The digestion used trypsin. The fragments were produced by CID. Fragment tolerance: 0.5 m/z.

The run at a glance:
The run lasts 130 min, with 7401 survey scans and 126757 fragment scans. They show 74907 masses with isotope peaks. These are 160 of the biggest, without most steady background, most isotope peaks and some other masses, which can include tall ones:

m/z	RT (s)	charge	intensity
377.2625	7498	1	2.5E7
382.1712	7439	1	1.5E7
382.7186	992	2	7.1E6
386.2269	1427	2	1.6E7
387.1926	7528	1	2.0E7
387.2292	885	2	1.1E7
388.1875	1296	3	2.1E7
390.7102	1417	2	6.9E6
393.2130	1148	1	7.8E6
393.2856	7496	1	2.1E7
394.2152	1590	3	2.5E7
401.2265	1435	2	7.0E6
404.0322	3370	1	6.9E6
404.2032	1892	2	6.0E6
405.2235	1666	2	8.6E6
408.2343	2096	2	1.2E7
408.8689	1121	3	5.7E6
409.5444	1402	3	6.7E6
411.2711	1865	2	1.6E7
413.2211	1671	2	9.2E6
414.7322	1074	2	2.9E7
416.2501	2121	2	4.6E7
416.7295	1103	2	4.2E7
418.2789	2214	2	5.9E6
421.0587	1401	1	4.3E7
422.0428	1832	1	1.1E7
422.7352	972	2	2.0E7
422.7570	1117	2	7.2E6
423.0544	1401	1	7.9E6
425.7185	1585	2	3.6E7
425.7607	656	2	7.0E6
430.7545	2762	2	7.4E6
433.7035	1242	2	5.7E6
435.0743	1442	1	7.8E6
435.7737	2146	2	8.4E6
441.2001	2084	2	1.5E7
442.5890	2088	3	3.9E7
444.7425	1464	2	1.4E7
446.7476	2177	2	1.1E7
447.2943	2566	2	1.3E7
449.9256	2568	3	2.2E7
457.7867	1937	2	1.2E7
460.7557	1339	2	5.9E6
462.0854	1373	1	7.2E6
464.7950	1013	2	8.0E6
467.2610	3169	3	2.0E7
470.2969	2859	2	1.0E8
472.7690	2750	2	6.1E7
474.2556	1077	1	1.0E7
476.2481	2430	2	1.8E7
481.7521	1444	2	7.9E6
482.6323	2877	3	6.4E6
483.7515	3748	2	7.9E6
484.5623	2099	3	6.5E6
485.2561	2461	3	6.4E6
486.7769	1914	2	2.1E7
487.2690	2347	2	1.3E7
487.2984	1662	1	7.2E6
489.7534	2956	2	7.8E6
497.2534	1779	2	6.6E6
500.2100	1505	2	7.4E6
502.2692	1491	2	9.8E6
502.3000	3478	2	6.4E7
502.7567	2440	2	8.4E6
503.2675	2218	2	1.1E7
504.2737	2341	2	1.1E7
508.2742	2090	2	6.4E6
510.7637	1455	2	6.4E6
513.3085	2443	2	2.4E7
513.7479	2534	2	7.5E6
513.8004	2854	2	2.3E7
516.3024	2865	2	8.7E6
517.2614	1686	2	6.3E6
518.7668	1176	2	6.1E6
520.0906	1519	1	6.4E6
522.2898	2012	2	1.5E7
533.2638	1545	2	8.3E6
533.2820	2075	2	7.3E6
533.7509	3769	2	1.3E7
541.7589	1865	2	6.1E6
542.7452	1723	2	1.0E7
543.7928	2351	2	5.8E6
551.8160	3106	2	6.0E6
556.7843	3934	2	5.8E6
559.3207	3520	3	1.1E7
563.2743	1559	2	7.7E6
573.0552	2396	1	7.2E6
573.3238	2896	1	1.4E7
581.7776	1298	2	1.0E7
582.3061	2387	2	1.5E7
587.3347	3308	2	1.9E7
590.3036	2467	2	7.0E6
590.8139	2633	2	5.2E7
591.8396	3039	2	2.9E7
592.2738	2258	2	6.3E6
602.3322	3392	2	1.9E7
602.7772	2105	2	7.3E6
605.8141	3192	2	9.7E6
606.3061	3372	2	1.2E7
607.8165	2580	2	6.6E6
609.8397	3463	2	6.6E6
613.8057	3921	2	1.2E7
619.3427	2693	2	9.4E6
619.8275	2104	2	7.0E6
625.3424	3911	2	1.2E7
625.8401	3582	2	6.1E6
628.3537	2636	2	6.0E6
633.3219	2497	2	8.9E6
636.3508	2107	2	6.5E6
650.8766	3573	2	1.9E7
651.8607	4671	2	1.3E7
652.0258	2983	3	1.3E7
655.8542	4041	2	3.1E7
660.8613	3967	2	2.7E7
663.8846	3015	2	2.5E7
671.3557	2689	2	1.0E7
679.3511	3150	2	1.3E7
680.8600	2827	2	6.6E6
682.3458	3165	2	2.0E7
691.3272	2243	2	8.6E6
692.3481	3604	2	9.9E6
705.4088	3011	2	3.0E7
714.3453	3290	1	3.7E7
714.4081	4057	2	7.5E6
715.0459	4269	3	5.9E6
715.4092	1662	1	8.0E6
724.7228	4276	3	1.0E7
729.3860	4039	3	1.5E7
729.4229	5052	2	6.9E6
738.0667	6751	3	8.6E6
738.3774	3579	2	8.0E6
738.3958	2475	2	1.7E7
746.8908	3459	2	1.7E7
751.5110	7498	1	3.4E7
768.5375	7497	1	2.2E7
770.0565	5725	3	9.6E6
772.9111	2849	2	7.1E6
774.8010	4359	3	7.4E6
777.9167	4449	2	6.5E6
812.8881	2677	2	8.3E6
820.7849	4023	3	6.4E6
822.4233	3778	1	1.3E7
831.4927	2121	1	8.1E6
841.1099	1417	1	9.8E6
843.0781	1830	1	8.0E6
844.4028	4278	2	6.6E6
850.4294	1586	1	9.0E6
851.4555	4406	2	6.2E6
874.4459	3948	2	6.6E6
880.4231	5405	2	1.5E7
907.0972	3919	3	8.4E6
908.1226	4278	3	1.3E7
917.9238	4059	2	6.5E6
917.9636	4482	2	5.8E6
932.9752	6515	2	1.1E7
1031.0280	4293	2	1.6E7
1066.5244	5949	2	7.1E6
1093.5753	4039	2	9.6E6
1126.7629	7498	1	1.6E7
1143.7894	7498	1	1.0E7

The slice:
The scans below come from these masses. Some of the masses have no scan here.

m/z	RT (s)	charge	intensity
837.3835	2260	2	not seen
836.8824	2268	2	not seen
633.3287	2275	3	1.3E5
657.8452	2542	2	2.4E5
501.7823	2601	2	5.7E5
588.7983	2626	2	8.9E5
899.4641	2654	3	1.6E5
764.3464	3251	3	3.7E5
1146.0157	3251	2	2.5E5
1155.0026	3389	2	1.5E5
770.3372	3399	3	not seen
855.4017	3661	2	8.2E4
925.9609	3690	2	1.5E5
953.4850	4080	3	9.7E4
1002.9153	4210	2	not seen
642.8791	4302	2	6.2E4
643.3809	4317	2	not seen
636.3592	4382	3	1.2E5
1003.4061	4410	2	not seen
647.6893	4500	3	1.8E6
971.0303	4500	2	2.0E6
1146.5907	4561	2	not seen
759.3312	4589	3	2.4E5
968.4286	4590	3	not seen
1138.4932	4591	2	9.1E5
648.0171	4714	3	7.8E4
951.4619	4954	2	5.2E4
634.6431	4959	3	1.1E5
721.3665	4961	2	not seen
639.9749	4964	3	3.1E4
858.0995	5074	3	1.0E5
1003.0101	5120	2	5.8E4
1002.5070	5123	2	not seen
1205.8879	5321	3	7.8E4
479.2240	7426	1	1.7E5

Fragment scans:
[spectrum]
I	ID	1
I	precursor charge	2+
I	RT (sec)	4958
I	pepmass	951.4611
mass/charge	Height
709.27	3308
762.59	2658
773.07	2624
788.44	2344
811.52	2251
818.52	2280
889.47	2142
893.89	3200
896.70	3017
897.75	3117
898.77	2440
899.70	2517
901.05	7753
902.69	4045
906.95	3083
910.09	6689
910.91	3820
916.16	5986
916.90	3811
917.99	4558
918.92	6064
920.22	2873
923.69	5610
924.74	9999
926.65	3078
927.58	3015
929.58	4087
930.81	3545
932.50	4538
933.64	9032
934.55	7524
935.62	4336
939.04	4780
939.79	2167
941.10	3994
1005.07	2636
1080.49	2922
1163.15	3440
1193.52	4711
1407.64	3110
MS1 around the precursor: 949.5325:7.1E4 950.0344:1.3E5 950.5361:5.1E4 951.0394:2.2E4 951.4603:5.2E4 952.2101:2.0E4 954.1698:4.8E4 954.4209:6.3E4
Peak identities:
- y11, 1193.52
- b6, 709.27
- y16++, 893.89
- y13, 1407.64
- y10, 1080.49
- y14++, 773.07
Possible sequences:
1) DELHDVLESALMSSDLK | 0.90

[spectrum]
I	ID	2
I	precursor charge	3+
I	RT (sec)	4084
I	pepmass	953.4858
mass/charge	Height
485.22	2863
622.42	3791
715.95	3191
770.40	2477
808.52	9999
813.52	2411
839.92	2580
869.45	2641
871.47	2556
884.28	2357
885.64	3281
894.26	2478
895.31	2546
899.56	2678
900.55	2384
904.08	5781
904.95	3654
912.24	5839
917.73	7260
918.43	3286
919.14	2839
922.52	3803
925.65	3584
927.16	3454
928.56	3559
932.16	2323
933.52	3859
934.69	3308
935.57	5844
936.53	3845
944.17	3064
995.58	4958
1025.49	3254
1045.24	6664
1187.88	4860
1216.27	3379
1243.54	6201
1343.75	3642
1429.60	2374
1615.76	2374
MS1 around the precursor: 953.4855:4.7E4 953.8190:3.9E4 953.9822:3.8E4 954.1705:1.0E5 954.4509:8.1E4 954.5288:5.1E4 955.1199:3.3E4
Peak identities:
- y17++, 808.52
- b16++, 917.73
- b19++, 1045.24
- b10, 1243.54
- b18++, 995.58
- b22++, 1187.88
- b10++, 622.42
- b23++, 1216.27
- y11, 1025.49
- y5, 485.22
- y26+++, 899.56
- y9, 869.45
- y8, 770.40
- y24+++, 813.52
- y17, 1615.76
- b7, 884.28
Possible sequences:
1) YQERPPLPYVPGSDYAGVVDAVGPGVR | 0.90

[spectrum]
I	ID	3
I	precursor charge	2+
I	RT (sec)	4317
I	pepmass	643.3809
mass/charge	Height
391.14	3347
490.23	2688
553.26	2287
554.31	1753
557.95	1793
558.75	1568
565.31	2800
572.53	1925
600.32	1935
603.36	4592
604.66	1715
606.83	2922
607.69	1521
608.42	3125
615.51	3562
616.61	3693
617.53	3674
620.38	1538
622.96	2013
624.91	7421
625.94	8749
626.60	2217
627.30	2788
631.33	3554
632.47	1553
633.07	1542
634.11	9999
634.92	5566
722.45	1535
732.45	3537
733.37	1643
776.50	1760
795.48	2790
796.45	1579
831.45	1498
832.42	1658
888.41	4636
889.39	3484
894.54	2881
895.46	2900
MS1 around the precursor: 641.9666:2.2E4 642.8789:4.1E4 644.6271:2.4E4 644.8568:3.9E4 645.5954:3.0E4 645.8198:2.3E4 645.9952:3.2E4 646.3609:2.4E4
Peak identities:
- precursor-H2O++, 634.11
- y8, 888.41
- y5, 603.36
- y6, 732.45
- y3, 391.14
- b9, 894.54
- b8, 795.48
- y4, 490.23
- b6, 553.26
- y10++, 557.95
- y6 M+1, 733.37
- b8 M+1, 796.45
- y7, 831.45
Possible sequences:
1) GLLLGVELVTDR via the M+1 peak | 0.99

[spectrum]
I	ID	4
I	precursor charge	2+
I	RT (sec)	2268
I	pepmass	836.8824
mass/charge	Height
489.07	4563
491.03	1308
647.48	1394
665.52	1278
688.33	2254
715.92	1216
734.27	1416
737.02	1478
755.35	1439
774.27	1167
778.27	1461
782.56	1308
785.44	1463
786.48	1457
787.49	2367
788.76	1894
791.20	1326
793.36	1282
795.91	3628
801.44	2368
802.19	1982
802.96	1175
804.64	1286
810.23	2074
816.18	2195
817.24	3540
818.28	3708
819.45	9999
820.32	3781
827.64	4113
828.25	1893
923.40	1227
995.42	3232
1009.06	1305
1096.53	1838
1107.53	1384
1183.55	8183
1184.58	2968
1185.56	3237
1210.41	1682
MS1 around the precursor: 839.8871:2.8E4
Peak identities:
- precursor-H2O++, 827.64
- y9, 995.42
- y10, 1096.53
- y11, 1210.41
- y14++, 755.35
- y7, 734.27
- y6, 647.48
Possible sequences:
1) YGIENTC[Carbamidomethyl]TSGNTLSR | 0.90

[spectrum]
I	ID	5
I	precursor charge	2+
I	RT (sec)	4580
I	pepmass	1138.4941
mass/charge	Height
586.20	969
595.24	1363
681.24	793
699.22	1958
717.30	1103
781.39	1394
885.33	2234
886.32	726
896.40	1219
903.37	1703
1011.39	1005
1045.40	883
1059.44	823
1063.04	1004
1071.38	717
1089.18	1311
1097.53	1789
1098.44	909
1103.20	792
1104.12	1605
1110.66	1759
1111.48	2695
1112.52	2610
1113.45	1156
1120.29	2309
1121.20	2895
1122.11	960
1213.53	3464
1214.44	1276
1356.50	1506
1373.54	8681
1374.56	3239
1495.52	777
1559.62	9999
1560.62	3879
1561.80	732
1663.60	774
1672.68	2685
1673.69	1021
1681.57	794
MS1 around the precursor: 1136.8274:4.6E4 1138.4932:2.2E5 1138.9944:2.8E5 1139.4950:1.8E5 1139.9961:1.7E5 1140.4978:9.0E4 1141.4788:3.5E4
Peak identities:
- y13, 1559.62
- y12, 1373.54
- y13 M+1, 1560.62
- y11, 1213.53
- y12 M+1, 1374.56
- y14, 1672.68
- y10, 1112.52
- b8-H2O, 885.33
- b7-H2O, 699.22
- b8, 903.37
- y12-NH3, 1356.50
- y7, 781.39
- y5, 595.24
- y11 M+1, 1214.44
- y8, 896.40
- y10 M+1, 1113.45
- b7, 717.30
- y14 M+1, 1673.69
- y9, 1011.39
- b6-H2O, 586.20
- b9-H2O, 1045.40
- y18++, 1059.44
- b15, 1681.57
- b13, 1495.52
- b15-H2O, 1663.60
Possible sequences:
1) SADGSWLWC[Carbamidomethyl]TTDDSVYDAVK | 0.99

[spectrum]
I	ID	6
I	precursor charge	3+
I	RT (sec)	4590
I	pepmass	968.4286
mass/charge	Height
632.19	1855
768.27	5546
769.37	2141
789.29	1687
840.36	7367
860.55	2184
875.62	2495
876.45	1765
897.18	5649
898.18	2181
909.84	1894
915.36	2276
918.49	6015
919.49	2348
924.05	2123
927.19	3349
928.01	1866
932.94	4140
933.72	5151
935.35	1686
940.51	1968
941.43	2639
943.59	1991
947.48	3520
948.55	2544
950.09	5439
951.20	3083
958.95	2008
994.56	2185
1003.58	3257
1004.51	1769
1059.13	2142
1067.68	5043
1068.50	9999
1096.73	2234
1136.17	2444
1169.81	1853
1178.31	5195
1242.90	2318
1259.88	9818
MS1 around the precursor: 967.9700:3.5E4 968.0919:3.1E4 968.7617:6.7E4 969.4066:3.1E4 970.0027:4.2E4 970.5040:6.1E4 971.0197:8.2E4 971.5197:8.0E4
Peak identities:
- b16++, 918.49
- y7, 897.18
- y6, 768.27
- b21++, 1178.31
- y9 or b19++, 1067.68
- b18++, 1003.58
- y19++, 1136.17
- b22++, 1242.90
- b20++, 1096.73
- b18-H2O++, 994.56
- y7 M+1, 898.18
- b19-H2O++, 1059.13
- y6 M+1, 769.37
- b6, 632.19
- b14++, 789.29
Possible sequences:
1) RTESSAPIFNMDDIEEGIEGYEDER via the M+1 peak | 0.90

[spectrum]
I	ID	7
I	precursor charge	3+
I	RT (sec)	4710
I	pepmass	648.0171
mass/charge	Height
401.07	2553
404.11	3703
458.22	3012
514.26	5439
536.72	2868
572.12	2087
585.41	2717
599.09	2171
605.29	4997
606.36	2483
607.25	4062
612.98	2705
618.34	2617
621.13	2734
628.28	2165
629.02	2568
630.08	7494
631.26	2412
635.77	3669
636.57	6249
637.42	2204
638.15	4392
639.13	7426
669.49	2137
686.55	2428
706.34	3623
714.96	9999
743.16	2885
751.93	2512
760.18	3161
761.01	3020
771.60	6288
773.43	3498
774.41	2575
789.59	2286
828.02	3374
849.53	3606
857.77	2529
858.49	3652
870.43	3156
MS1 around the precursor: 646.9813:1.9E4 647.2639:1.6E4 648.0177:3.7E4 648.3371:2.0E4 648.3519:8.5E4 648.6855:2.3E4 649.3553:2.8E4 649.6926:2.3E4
Peak identities:
- y14++, 714.96
- y15++, 771.60
- b5, 514.26
- y5, 605.29
- y7, 773.43
- b17++ or y16++, 828.02
- b9, 870.43
- y4, 458.22
- b15++, 743.16
- y10++, 536.72
- b12++, 585.41
- y12++, 629.02
- b4, 401.07
- y5 M+1, 606.36
- y13++, 686.55
- b14++, 669.49
Possible sequences:
1) SAELIGN[Deamidated]AIANNPAFVALR | 0.80
2) another sequence or form | 0.20

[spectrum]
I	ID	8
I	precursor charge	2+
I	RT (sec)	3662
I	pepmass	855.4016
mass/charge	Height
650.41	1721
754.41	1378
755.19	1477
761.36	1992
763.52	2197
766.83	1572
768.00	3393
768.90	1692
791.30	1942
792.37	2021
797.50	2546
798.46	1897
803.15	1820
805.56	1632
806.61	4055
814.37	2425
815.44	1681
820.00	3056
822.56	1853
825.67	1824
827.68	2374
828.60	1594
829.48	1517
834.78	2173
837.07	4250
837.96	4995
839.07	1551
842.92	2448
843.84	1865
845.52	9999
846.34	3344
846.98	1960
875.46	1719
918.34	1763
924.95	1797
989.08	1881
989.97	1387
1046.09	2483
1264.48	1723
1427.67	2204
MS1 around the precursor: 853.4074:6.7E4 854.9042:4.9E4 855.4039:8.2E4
Peak identities:
- y7-NH3, 845.52
- y12, 1427.67
- y6, 763.52
- b7, 761.36
- y11, 1264.48
- y5, 650.41
Possible sequences:
1) NPAYEDASVLWTESK | 0.50
2) another sequence or form | 0.50

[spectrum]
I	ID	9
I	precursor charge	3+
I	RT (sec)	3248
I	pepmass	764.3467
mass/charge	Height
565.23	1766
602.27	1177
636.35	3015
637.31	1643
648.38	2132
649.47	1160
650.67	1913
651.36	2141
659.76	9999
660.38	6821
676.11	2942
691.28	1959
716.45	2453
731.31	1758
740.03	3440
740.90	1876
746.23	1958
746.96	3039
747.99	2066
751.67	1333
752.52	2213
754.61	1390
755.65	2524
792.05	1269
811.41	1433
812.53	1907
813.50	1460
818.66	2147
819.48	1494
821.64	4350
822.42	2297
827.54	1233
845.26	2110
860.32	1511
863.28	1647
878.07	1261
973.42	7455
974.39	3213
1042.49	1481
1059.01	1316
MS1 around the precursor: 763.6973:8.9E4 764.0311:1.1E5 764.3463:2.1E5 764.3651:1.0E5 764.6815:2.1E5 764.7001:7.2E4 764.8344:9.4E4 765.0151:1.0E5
Peak identities:
- y12++, 659.76
- b8, 973.42
- b8 M+1, 974.39
- y13++, 716.45
- y15++ or y8-H2O, 845.26
- y6, 691.28
- b6, 731.31
- y8, 863.28
- b7, 860.32
- b19++, 1059.01
- b5, 602.27
Possible sequences:
1) TC[Carbamidomethyl]VQIEEIPEDNTAGC[Carbamidomethyl]DAIR | 0.90

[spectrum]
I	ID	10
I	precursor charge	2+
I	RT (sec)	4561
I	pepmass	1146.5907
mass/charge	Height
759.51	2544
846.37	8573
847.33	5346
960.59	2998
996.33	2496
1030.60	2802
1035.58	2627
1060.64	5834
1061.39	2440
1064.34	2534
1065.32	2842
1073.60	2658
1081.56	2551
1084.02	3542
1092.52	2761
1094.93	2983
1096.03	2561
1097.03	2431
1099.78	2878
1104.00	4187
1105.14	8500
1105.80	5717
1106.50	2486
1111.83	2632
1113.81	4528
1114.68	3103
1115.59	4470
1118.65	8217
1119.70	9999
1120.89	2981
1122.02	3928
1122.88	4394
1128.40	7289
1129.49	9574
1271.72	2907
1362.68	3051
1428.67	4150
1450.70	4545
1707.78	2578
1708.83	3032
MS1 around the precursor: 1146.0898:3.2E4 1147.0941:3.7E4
Peak identities:
- y8, 846.37
- y10, 1060.64
- y8 M+1, 847.33
- y16 M+1, 1708.83
- y16, 1707.78
- y7, 759.51
Possible sequences:
1) VTVANVEEGGQFTISGAEEILK via the M+1 peak | 0.55
2) VTVANVEEGGQ[Deamidated]FTISGAEEILK | 0.20
3) another sequence or form | 0.25

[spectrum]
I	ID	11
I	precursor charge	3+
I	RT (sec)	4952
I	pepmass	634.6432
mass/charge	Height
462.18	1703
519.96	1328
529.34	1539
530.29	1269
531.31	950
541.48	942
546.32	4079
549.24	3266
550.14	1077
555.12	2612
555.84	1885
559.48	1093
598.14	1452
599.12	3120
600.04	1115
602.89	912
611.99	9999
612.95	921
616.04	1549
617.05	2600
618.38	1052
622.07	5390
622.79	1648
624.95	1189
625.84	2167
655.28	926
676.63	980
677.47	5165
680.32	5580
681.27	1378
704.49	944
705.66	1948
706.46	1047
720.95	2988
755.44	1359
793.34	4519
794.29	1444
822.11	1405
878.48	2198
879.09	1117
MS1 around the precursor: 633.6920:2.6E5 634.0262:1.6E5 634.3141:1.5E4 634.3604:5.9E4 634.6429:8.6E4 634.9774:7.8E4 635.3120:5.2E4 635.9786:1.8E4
Peak identities:
- b11++, 611.99
- y6, 680.32
- b12++, 677.47
- y7, 793.34
- b10-H2O++, 546.32
- y5, 549.24
- b13++, 720.95
- b10++, 555.12
- b16++, 878.48
- y4, 462.18
- y7 M+1, 794.29
- y6 M+1, 681.27
- b9++, 519.96
- y5 M+1, 550.14
- y13++, 704.49
Possible sequences:
1) DELHDVLESALMSSDLK | 0.99

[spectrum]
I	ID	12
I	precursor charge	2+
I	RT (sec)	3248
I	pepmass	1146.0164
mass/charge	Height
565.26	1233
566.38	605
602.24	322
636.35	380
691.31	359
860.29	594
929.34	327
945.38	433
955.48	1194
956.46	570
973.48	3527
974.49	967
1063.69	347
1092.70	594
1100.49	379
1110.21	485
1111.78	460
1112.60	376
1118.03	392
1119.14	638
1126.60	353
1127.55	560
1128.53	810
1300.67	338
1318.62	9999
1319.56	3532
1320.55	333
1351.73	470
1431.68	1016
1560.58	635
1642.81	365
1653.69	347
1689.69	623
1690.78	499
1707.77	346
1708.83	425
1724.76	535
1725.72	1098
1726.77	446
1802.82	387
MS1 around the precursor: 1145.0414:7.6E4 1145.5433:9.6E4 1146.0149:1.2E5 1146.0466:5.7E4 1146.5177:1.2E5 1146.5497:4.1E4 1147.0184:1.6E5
Same neutral mass as scan 9, at another charge and at about the same time. Shared peaks include scan 9's b5, b7, b8 and y6.
Peak identities:
- y12, 1318.62
- y12 M+1, 1319.56
- b8, 973.48
- b8-H2O, 955.48
- y13, 1431.68
- b8 M+1, 974.49
- y14, 1560.58
- y15, 1689.69
- b7, 860.29
- y15 M+1, 1690.78
- a8, 945.38
- y16, 1802.82
- y6, 691.31
- y12-H2O, 1300.67
- b5, 602.24
Possible sequences:
1) TC[Carbamidomethyl]VQIEEIPEDNTAGC[Carbamidomethyl]DAIR | 0.90

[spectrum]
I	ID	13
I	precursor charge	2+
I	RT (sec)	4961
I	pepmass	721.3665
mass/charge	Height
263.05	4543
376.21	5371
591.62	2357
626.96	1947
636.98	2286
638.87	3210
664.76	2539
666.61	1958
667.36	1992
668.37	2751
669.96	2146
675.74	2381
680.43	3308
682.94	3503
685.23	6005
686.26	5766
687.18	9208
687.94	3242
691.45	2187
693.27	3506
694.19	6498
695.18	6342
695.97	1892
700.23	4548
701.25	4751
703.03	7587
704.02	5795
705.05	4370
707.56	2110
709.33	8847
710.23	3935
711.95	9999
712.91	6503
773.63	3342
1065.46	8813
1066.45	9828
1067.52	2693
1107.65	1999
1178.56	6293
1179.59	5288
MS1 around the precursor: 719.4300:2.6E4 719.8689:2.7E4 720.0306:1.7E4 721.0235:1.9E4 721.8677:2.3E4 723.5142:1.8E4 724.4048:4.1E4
Peak identities: nothing assigned
Possible sequences: unidentified

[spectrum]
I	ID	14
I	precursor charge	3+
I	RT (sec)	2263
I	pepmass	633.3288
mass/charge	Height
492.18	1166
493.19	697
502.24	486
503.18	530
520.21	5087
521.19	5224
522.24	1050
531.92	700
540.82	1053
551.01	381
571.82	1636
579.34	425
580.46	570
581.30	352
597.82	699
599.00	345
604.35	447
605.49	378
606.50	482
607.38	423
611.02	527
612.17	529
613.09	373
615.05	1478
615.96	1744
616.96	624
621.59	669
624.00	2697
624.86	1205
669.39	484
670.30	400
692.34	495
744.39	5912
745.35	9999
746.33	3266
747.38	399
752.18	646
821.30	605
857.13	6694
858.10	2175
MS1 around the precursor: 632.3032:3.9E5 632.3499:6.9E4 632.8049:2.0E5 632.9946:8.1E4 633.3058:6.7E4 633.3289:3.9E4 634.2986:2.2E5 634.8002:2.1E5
Peak identities:
- y15++, 857.13
- y15+++, 571.82
- b11++, 615.05
- b9++, 492.18
- y6, 669.39
Possible sequences:
1) SPPISENQEFVPEKPAK via the M+1 peak | 0.45
2) another sequence or form | 0.55

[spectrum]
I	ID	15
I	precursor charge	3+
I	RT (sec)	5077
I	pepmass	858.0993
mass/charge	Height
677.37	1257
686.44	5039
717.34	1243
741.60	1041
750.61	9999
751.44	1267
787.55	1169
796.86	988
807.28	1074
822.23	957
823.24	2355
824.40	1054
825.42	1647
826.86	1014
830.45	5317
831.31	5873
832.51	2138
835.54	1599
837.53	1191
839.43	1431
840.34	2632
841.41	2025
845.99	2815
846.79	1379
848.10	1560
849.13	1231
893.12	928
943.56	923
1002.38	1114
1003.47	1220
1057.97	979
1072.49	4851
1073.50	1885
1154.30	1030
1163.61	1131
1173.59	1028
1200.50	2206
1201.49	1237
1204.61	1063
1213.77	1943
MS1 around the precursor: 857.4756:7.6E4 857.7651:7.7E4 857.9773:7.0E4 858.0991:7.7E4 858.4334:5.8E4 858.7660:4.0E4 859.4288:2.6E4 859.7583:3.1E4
Peak identities:
- y13++, 750.61
- y7, 830.45
- y12++, 686.44
- b10, 1072.49
- b11, 1200.50
- b10 M+1, 1073.50
- y15++, 835.54
- y6, 717.34
- b11 M+1, 1201.49
- b21++, 1163.61
- y14++, 807.28
- y16++, 893.12
- y8, 943.56
Possible sequences:
1) SSPWSELDGLQPETTIIDDQLVK via the M+1 peak | 0.90

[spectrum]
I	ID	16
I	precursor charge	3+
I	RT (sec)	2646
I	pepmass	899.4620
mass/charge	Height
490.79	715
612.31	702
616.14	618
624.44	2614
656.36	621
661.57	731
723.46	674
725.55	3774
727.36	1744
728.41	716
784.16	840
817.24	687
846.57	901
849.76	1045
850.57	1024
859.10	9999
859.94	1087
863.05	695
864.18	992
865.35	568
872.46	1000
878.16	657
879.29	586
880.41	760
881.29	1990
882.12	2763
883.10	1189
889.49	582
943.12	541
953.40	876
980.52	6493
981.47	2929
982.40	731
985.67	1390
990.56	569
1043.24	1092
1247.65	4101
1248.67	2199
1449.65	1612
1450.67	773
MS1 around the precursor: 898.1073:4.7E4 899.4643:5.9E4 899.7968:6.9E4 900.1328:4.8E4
Peak identities:
- b17++, 859.10
- y10, 980.52
- y13, 1247.65
- b14++, 725.55
- y10 M+1, 981.47
- y13++, 624.44
- y13 M+1, 1248.67
- b7, 727.36
- b14, 1449.65
- y20++, 985.67
- b21++, 1043.24
- y18++, 872.46
- b9, 953.40
- b14 M+1, 1450.67
- b13++, 661.57
- b7 M+1, 728.41
- y10++, 490.79
- y6, 612.31
- y7-H2O, 723.46
- b6, 656.36
- b19++, 943.12
Possible sequences:
1) KVEVEAAPEPEAAQPAVPAAEPEAPAK | 0.90

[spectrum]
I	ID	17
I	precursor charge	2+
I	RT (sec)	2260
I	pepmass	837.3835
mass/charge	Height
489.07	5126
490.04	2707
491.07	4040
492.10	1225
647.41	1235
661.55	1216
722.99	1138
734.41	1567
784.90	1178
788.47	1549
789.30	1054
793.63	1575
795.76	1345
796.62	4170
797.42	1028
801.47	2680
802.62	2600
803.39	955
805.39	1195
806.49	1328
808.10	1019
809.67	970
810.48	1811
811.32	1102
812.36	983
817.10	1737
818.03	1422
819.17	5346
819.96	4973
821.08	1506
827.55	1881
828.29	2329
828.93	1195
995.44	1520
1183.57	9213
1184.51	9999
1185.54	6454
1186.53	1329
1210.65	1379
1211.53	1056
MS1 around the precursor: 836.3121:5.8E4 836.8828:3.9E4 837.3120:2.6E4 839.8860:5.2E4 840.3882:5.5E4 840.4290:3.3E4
Peak identities:
- y7, 734.41
- y9, 995.44
- y11, 1210.65
- y6, 647.41
- y11 M+1, 1211.53
Possible sequences:
1) YGIENTC[Carbamidomethyl]TSGNTLSR via the M+1 peak | 0.80
2) another sequence or form | 0.20

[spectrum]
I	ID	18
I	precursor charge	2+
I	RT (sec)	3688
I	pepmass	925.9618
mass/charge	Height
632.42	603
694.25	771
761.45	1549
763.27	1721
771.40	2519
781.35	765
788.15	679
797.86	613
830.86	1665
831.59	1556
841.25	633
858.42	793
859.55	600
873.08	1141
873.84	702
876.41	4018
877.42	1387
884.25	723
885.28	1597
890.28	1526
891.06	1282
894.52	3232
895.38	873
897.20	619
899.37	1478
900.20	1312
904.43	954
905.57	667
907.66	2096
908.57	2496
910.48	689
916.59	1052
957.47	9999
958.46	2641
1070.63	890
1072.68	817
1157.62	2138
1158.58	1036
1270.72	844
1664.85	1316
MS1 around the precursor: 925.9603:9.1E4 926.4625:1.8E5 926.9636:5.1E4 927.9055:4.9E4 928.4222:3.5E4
Peak identities:
- y9, 957.47
- b8-H2O, 876.41
- b8, 894.52
- y9 M+1, 958.46
- y11, 1157.62
- b7-H2O, 763.27
- y7, 761.45
- b15, 1664.85
- y11 M+1, 1158.58
- y10, 1070.63
- b8 M+1, 895.38
- y12, 1270.72
- b6, 694.25
- b7, 781.35
- y6, 632.42
Possible sequences:
1) SQSDYISIPVEGPYKPA | 0.90

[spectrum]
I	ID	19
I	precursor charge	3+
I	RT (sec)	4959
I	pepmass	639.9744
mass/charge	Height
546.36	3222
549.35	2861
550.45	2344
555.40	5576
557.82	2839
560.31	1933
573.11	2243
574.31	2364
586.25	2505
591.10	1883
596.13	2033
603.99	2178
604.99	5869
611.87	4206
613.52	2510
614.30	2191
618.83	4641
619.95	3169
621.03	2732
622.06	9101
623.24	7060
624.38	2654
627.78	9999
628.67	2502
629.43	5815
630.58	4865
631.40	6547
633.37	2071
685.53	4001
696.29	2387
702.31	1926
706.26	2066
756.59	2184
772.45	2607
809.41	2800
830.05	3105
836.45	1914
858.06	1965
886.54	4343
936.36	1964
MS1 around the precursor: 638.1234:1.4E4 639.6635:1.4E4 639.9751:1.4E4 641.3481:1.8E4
Compared with scan 11, this peptide measures about 15.99 Da heavier. The peaks in common include scan 11's b10++, b11++ and y5. Moved by the same mass, divided by the ion's charge: that scan's b12++ to 685.53, b16++ to 886.54, y6 to 696.29, y7 to 809.41.
Peak identities:
- b10++, 555.40
- b16++, 886.54
- b11++, 611.87
- b12++, 685.53
- b15++, 830.05
- y5, 549.35
- y7, 809.41
- y6, 696.29
Possible sequences:
1) DELHDVLESALM[Oxidation]SSDLK | 0.90

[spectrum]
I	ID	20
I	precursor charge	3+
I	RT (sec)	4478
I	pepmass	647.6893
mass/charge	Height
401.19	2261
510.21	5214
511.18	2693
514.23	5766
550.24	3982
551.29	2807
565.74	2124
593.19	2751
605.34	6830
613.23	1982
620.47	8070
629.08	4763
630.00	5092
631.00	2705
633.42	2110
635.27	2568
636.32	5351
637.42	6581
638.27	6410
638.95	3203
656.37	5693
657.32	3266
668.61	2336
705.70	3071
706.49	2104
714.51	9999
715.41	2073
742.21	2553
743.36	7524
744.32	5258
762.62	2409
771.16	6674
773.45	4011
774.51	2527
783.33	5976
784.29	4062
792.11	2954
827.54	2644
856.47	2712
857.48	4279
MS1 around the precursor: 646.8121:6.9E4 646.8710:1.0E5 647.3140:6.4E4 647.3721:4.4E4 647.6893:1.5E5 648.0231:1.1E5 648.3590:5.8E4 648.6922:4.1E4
Peak identities:
- y14++, 714.51
- y5, 605.34
- y15++, 771.16
- b5, 514.23
- y12++, 629.08
- y7, 773.45
- b16++, 792.11
- y11++, 593.19
- y16++ or b17++, 827.54
- b15++, 742.21
- y7 M+1, 774.51
- b4, 401.19
- b13++, 633.42
Possible sequences:
1) SAELIGNAIANNPAFVALR | 0.90

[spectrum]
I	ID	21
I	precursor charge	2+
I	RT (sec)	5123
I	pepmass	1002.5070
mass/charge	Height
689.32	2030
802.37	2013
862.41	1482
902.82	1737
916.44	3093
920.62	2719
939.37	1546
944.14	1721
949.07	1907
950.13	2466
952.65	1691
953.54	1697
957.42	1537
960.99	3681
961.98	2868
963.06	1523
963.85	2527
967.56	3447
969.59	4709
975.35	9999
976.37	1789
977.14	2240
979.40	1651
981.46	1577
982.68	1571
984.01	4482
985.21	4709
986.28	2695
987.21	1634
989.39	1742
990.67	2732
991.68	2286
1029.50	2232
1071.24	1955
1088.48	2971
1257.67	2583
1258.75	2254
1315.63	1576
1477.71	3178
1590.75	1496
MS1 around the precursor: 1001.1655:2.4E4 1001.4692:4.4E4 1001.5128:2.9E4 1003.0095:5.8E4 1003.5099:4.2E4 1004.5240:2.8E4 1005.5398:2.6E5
Peak identities:
- b9, 975.35
- y13, 1477.71
- y8, 916.44
- b10, 1088.48
- y11, 1257.67
- y11 M+1, 1258.75
- y9, 1029.50
- y6, 689.32
- y7, 802.37
- b9 M+1, 976.37
- b12, 1315.63
- b9-H2O, 957.42
- y14, 1590.75
- b8, 862.41
Possible sequences:
1) ANDILGYDLLNLC[Carbamidomethyl]IDGPK | 0.90

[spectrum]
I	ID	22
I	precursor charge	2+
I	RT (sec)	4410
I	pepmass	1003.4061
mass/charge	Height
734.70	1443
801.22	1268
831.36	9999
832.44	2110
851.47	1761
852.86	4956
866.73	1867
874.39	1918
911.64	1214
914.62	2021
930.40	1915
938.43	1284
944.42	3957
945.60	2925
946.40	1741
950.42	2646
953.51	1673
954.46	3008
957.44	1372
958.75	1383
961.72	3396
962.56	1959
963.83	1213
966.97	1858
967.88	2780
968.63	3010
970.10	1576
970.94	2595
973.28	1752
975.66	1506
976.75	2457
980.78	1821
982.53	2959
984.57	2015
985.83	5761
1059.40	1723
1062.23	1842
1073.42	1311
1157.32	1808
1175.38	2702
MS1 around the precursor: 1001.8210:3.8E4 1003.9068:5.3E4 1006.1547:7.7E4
Peak identities:
- y7, 831.36
- y16++, 852.86
- y8, 944.42
- y8 M+1, 945.60
- b11, 1175.38
- y7 M+1, 832.44
- b10, 1062.23
- b11-H2O, 1157.32
- y9, 1059.40
Possible sequences:
1) DWN[Deamidated]GDGDDADLPLMDEAR | 0.80
2) another sequence or form | 0.20

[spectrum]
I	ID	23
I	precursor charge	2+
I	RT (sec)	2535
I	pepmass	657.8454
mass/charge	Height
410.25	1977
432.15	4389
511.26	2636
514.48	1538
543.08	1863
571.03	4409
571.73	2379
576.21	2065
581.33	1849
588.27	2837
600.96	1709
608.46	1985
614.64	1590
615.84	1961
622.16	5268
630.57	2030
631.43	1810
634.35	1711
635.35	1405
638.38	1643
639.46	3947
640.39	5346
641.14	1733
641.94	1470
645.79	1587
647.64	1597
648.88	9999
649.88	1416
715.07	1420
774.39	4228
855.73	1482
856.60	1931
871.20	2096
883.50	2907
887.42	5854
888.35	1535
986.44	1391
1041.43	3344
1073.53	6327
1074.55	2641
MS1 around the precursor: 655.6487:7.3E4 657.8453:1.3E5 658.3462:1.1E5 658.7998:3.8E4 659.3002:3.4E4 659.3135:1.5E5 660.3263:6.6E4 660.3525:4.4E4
Peak identities:
- precursor-H2O++, 648.88
- y10, 1073.53
- y8, 887.42
- y3, 432.15
- y7, 774.39
- b9, 883.50
- y5, 588.27
- y10 M+1, 1074.55
- b4-H2O, 410.25
- b6-H2O, 638.38
- y8 M+1, 888.35
- y9, 986.44
Possible sequences:
1) IQSVIDAGVC[Carbamidomethyl]PR | 0.99

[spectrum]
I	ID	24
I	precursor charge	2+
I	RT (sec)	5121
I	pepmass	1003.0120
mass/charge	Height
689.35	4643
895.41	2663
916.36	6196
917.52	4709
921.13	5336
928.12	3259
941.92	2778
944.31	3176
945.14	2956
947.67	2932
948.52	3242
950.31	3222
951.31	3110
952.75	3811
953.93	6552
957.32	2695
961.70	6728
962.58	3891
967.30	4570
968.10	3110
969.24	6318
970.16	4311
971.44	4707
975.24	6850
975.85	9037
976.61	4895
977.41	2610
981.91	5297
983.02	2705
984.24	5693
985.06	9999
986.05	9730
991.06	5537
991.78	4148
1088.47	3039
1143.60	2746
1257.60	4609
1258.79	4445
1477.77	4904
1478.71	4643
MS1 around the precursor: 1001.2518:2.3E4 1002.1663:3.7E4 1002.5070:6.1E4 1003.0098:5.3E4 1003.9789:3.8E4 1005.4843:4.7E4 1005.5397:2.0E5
Peak identities:
- y8, 916.36
- y13, 1477.77
- y6, 689.35
- y13 M+1, 1478.71
- y11, 1257.60
- y17++, 967.30
- y11 M+1, 1258.79
- b10, 1088.47
- b9-H2O, 957.32
Possible sequences:
1) ANDILGYDLLNLC[Carbamidomethyl]IDGPK via the M+1 peak | 0.75
2) another sequence or form | 0.25

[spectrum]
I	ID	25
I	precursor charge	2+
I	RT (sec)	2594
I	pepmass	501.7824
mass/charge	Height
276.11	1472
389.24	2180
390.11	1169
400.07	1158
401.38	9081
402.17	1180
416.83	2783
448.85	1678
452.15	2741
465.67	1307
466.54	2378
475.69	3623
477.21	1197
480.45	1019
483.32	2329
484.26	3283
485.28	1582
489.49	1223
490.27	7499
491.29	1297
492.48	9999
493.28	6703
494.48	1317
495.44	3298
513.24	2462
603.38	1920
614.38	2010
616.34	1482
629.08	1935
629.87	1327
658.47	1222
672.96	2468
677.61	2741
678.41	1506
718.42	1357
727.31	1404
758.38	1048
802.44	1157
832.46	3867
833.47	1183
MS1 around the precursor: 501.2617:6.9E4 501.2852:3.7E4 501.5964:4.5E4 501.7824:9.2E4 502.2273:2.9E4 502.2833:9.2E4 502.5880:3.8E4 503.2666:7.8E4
Peak identities:
- precursor-H2O++, 492.48
- y4, 490.27
- y7, 832.46
- y7++, 416.83
- b5, 513.24
- y3, 389.24
- b6, 614.38
- y5, 603.38
- y2, 276.11
- b7, 727.31
- y6, 718.42
- y4 M+1, 491.29
- y7 M+1, 833.47
- b4, 400.07
Possible sequences:
1) GLNDITLTR | 0.99

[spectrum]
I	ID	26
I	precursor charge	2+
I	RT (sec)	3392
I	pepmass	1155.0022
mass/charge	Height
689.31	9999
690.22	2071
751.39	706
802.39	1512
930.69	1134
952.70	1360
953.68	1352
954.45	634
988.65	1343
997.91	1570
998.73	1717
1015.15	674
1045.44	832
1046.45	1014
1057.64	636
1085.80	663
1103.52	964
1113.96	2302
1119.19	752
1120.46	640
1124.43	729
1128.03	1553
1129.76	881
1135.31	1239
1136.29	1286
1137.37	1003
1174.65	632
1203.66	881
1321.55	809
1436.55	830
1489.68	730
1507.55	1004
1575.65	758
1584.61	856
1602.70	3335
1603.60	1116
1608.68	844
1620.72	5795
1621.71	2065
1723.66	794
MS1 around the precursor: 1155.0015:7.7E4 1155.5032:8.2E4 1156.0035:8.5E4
Peak identities:
- y6, 689.31
- b17, 1620.72
- b17-H2O, 1602.70
- y6 M+1, 690.22
- b17 M+1, 1621.71
- y7, 802.39
- b17-H2O M+1, 1603.60
- b16, 1507.55
- y15, 1608.68
- y10, 1045.44
- b15 or y13, 1436.55
- y12 or b14, 1321.55
- y16, 1723.66
- b16-H2O, 1489.68
- y11, 1174.65
Possible sequences:
1) SLAATAADGDDFEGDALPEGAC[Carbamidomethyl]R | 0.90

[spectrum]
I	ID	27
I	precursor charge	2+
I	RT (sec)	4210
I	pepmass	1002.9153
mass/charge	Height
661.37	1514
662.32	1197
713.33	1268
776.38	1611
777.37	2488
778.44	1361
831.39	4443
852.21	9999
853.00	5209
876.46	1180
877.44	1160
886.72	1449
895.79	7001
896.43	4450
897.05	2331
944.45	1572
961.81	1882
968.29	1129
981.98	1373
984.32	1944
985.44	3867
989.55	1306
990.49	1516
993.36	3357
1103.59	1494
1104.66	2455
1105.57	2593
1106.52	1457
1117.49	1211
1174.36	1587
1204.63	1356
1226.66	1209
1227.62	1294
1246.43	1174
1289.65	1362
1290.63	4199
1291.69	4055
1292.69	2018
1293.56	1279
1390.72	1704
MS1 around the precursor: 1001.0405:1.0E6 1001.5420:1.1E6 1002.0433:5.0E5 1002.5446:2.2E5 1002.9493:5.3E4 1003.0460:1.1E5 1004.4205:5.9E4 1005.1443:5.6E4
Peak identities:
- y16++, 852.21
- y7, 831.39
- b11, 1174.36
- y8, 944.45
- y11-H2O, 1227.62
Possible sequences:
1) DWNGDGDDADLPLMDEAR | 0.60
2) another sequence or form | 0.40

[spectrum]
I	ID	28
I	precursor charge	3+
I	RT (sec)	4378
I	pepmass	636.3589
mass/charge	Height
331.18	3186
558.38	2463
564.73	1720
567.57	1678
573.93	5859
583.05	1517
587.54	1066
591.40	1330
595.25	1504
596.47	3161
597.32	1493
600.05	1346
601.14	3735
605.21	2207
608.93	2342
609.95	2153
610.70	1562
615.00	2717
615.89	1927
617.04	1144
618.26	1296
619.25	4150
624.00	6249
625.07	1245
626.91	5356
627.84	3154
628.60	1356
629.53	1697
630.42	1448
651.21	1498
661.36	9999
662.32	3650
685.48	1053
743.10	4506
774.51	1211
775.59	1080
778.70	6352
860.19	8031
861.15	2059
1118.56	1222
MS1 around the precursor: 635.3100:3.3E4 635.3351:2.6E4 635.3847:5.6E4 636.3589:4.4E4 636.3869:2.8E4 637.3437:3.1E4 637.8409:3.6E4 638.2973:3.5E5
Peak identities:
- y5, 661.36
- y15++, 860.19
- y14++, 778.70
- b12++, 624.00
- y15+++, 573.93
- y13++, 743.10
- y5 M+1, 662.32
- y5++, 331.18
- b12-H2O++, 615.00
- b11-H2O++, 558.38
- y10++, 564.73
- b11++, 567.57
- b6, 651.21
- y6, 774.51
- y12++, 685.48
Possible sequences:
1) STYADIKPGSIIPYLLR | 0.99

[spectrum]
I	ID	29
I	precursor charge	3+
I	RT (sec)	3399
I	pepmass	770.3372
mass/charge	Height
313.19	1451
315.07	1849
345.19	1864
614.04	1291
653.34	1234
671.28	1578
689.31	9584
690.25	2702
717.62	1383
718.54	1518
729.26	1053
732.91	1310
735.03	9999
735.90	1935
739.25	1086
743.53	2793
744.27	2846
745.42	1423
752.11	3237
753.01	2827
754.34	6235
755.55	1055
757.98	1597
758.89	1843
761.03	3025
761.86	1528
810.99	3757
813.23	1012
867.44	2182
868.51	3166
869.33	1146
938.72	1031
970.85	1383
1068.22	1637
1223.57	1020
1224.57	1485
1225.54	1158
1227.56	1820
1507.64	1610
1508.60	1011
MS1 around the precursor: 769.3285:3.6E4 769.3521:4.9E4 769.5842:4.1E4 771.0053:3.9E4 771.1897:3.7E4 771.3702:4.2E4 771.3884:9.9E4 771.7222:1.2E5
Peak identities:
- y6, 689.31
- b16++, 754.34
- b17++, 810.99
- y6 M+1, 690.25
- y6++, 345.19
- b22++, 1068.22
- b16, 1507.64
- y6-H2O, 671.28
- b16 M+1, 1508.60
Possible sequences:
1) SLAATAADGDDFEGDALPEGAC[Carbamidomethyl]R | 0.60
2) another sequence or form | 0.40

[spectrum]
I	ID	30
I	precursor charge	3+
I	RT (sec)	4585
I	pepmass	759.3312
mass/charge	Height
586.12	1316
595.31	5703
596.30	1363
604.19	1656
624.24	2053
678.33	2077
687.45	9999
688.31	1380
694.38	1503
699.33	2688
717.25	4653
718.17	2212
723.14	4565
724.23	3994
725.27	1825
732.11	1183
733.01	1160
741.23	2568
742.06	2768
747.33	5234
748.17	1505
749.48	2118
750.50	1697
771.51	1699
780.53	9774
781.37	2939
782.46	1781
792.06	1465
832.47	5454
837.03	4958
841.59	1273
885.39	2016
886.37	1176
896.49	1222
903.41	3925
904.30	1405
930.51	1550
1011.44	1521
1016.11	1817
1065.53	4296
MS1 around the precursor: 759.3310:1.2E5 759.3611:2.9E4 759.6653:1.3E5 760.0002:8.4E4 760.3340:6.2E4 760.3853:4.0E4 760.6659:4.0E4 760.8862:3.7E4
Same neutral mass as scan 5, in a different charge state and at about the same time. The peaks in common include that scan's b7, b8, y5, y8 and y9.
Peak identities:
- y12++, 687.45
- y13++, 780.53
- y5, 595.31
- b15-H2O++, 832.47
- y14++, 837.03
- b7, 717.25
- b19++, 1065.53
- b8, 903.41
- b7-H2O, 699.33
- b7 M+1, 718.17
- b8-H2O, 885.39
- b18++, 1016.11
- b6, 604.19
- y9, 1011.44
- y6, 694.38
- b14++, 792.06
- b8 M+1, 904.30
- y5 M+1, 596.30
- b6-H2O, 586.12
- b15++, 841.59
- y8, 896.49
- b8-H2O M+1, 886.37
Possible sequences:
1) SADGSWLWC[Carbamidomethyl]TTDDSVYDAVK | 0.90

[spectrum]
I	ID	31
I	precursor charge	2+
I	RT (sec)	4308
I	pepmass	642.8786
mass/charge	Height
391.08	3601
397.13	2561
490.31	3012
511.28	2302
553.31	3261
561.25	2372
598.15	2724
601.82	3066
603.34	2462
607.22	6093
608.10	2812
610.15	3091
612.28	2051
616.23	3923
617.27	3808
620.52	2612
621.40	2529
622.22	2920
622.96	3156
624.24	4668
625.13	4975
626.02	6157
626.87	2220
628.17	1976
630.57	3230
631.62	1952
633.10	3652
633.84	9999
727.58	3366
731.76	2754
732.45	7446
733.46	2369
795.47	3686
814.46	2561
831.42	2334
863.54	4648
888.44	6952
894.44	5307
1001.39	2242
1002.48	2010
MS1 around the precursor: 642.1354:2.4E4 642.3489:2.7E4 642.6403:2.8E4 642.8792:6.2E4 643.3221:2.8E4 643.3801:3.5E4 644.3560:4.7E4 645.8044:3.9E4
Peak identities:
- precursor-H2O++, 633.84
- y6, 732.45
- y8, 888.44
- b9, 894.44
- b8, 795.47
- y3, 391.08
- b6, 553.31
- y4, 490.31
- b4, 397.13
- y7-NH3, 814.46
- y5, 603.34
- y6 M+1, 733.46
- y7, 831.42
- y9, 1001.39
Possible sequences:
1) GLLLGVELVTDR | 0.99

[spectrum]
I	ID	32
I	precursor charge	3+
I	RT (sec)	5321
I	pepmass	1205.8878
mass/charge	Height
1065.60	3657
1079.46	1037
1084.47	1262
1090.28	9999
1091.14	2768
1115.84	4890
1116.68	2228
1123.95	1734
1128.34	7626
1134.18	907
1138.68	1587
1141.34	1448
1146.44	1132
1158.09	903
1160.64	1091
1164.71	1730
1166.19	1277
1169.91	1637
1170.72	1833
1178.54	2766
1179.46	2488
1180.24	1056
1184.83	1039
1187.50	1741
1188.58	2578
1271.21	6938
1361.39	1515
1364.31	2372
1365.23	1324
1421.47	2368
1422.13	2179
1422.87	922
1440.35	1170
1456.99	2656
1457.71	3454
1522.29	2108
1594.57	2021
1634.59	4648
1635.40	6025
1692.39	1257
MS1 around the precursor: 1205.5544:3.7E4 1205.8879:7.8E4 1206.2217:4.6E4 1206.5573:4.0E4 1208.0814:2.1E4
Peak identities:
- y27+++, 1090.28
- y28+++, 1128.34
- y19++, 1115.84
- y27++, 1634.59
- y24++, 1456.99
- y23++, 1421.47
Possible sequences:
1) TMNPEEADWFYTPVYTTC[Carbamidomethyl]DLTPWGHPLPFK via the M+2 peak | 0.60
2) another sequence or form | 0.40

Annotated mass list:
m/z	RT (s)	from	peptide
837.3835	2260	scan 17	YGIENTC[Carbamidomethyl]TSGNTLSR via the M+1 peak (uncertain)
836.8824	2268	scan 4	YGIENTC[Carbamidomethyl]TSGNTLSR
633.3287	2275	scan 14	SPPISENQEFVPEKPAK via the M+1 peak (only a guess)
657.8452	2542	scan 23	IQSVIDAGVC[Carbamidomethyl]PR
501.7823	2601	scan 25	GLNDITLTR
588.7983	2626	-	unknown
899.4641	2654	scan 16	KVEVEAAPEPEAAQPAVPAAEPEAPAK
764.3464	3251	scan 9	TC[Carbamidomethyl]VQIEEIPEDNTAGC[Carbamidomethyl]DAIR
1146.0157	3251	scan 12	TC[Carbamidomethyl]VQIEEIPEDNTAGC[Carbamidomethyl]DAIR
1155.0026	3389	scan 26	SLAATAADGDDFEGDALPEGAC[Carbamidomethyl]R
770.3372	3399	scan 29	SLAATAADGDDFEGDALPEGAC[Carbamidomethyl]R (uncertain)
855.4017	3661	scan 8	NPAYEDASVLWTESK (uncertain)
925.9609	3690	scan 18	SQSDYISIPVEGPYKPA
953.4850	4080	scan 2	YQERPPLPYVPGSDYAGVVDAVGPGVR
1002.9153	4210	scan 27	DWNGDGDDADLPLMDEAR (uncertain)
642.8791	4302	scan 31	GLLLGVELVTDR
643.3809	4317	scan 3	GLLLGVELVTDR via the M+1 peak
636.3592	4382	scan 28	STYADIKPGSIIPYLLR
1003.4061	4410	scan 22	DWN[Deamidated]GDGDDADLPLMDEAR (uncertain)
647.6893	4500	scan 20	SAELIGNAIANNPAFVALR
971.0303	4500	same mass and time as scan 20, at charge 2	SAELIGNAIANNPAFVALR
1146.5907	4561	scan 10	VTVANVEEGGQFTISGAEEILK via the M+1 peak (uncertain)
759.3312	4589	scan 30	SADGSWLWC[Carbamidomethyl]TTDDSVYDAVK
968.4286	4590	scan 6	RTESSAPIFNMDDIEEGIEGYEDER via the M+1 peak
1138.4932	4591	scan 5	SADGSWLWC[Carbamidomethyl]TTDDSVYDAVK
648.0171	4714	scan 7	SAELIGN[Deamidated]AIANNPAFVALR (uncertain)
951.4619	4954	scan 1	DELHDVLESALMSSDLK
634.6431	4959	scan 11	DELHDVLESALMSSDLK
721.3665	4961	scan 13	unknown
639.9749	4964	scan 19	DELHDVLESALM[Oxidation]SSDLK
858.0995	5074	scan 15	SSPWSELDGLQPETTIIDDQLVK via the M+1 peak
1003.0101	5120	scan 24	ANDILGYDLLNLC[Carbamidomethyl]IDGPK via the M+1 peak (uncertain)
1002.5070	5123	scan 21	ANDILGYDLLNLC[Carbamidomethyl]IDGPK
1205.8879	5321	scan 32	TMNPEEADWFYTPVYTTC[Carbamidomethyl]DLTPWGHPLPFK via the M+2 peak (uncertain)
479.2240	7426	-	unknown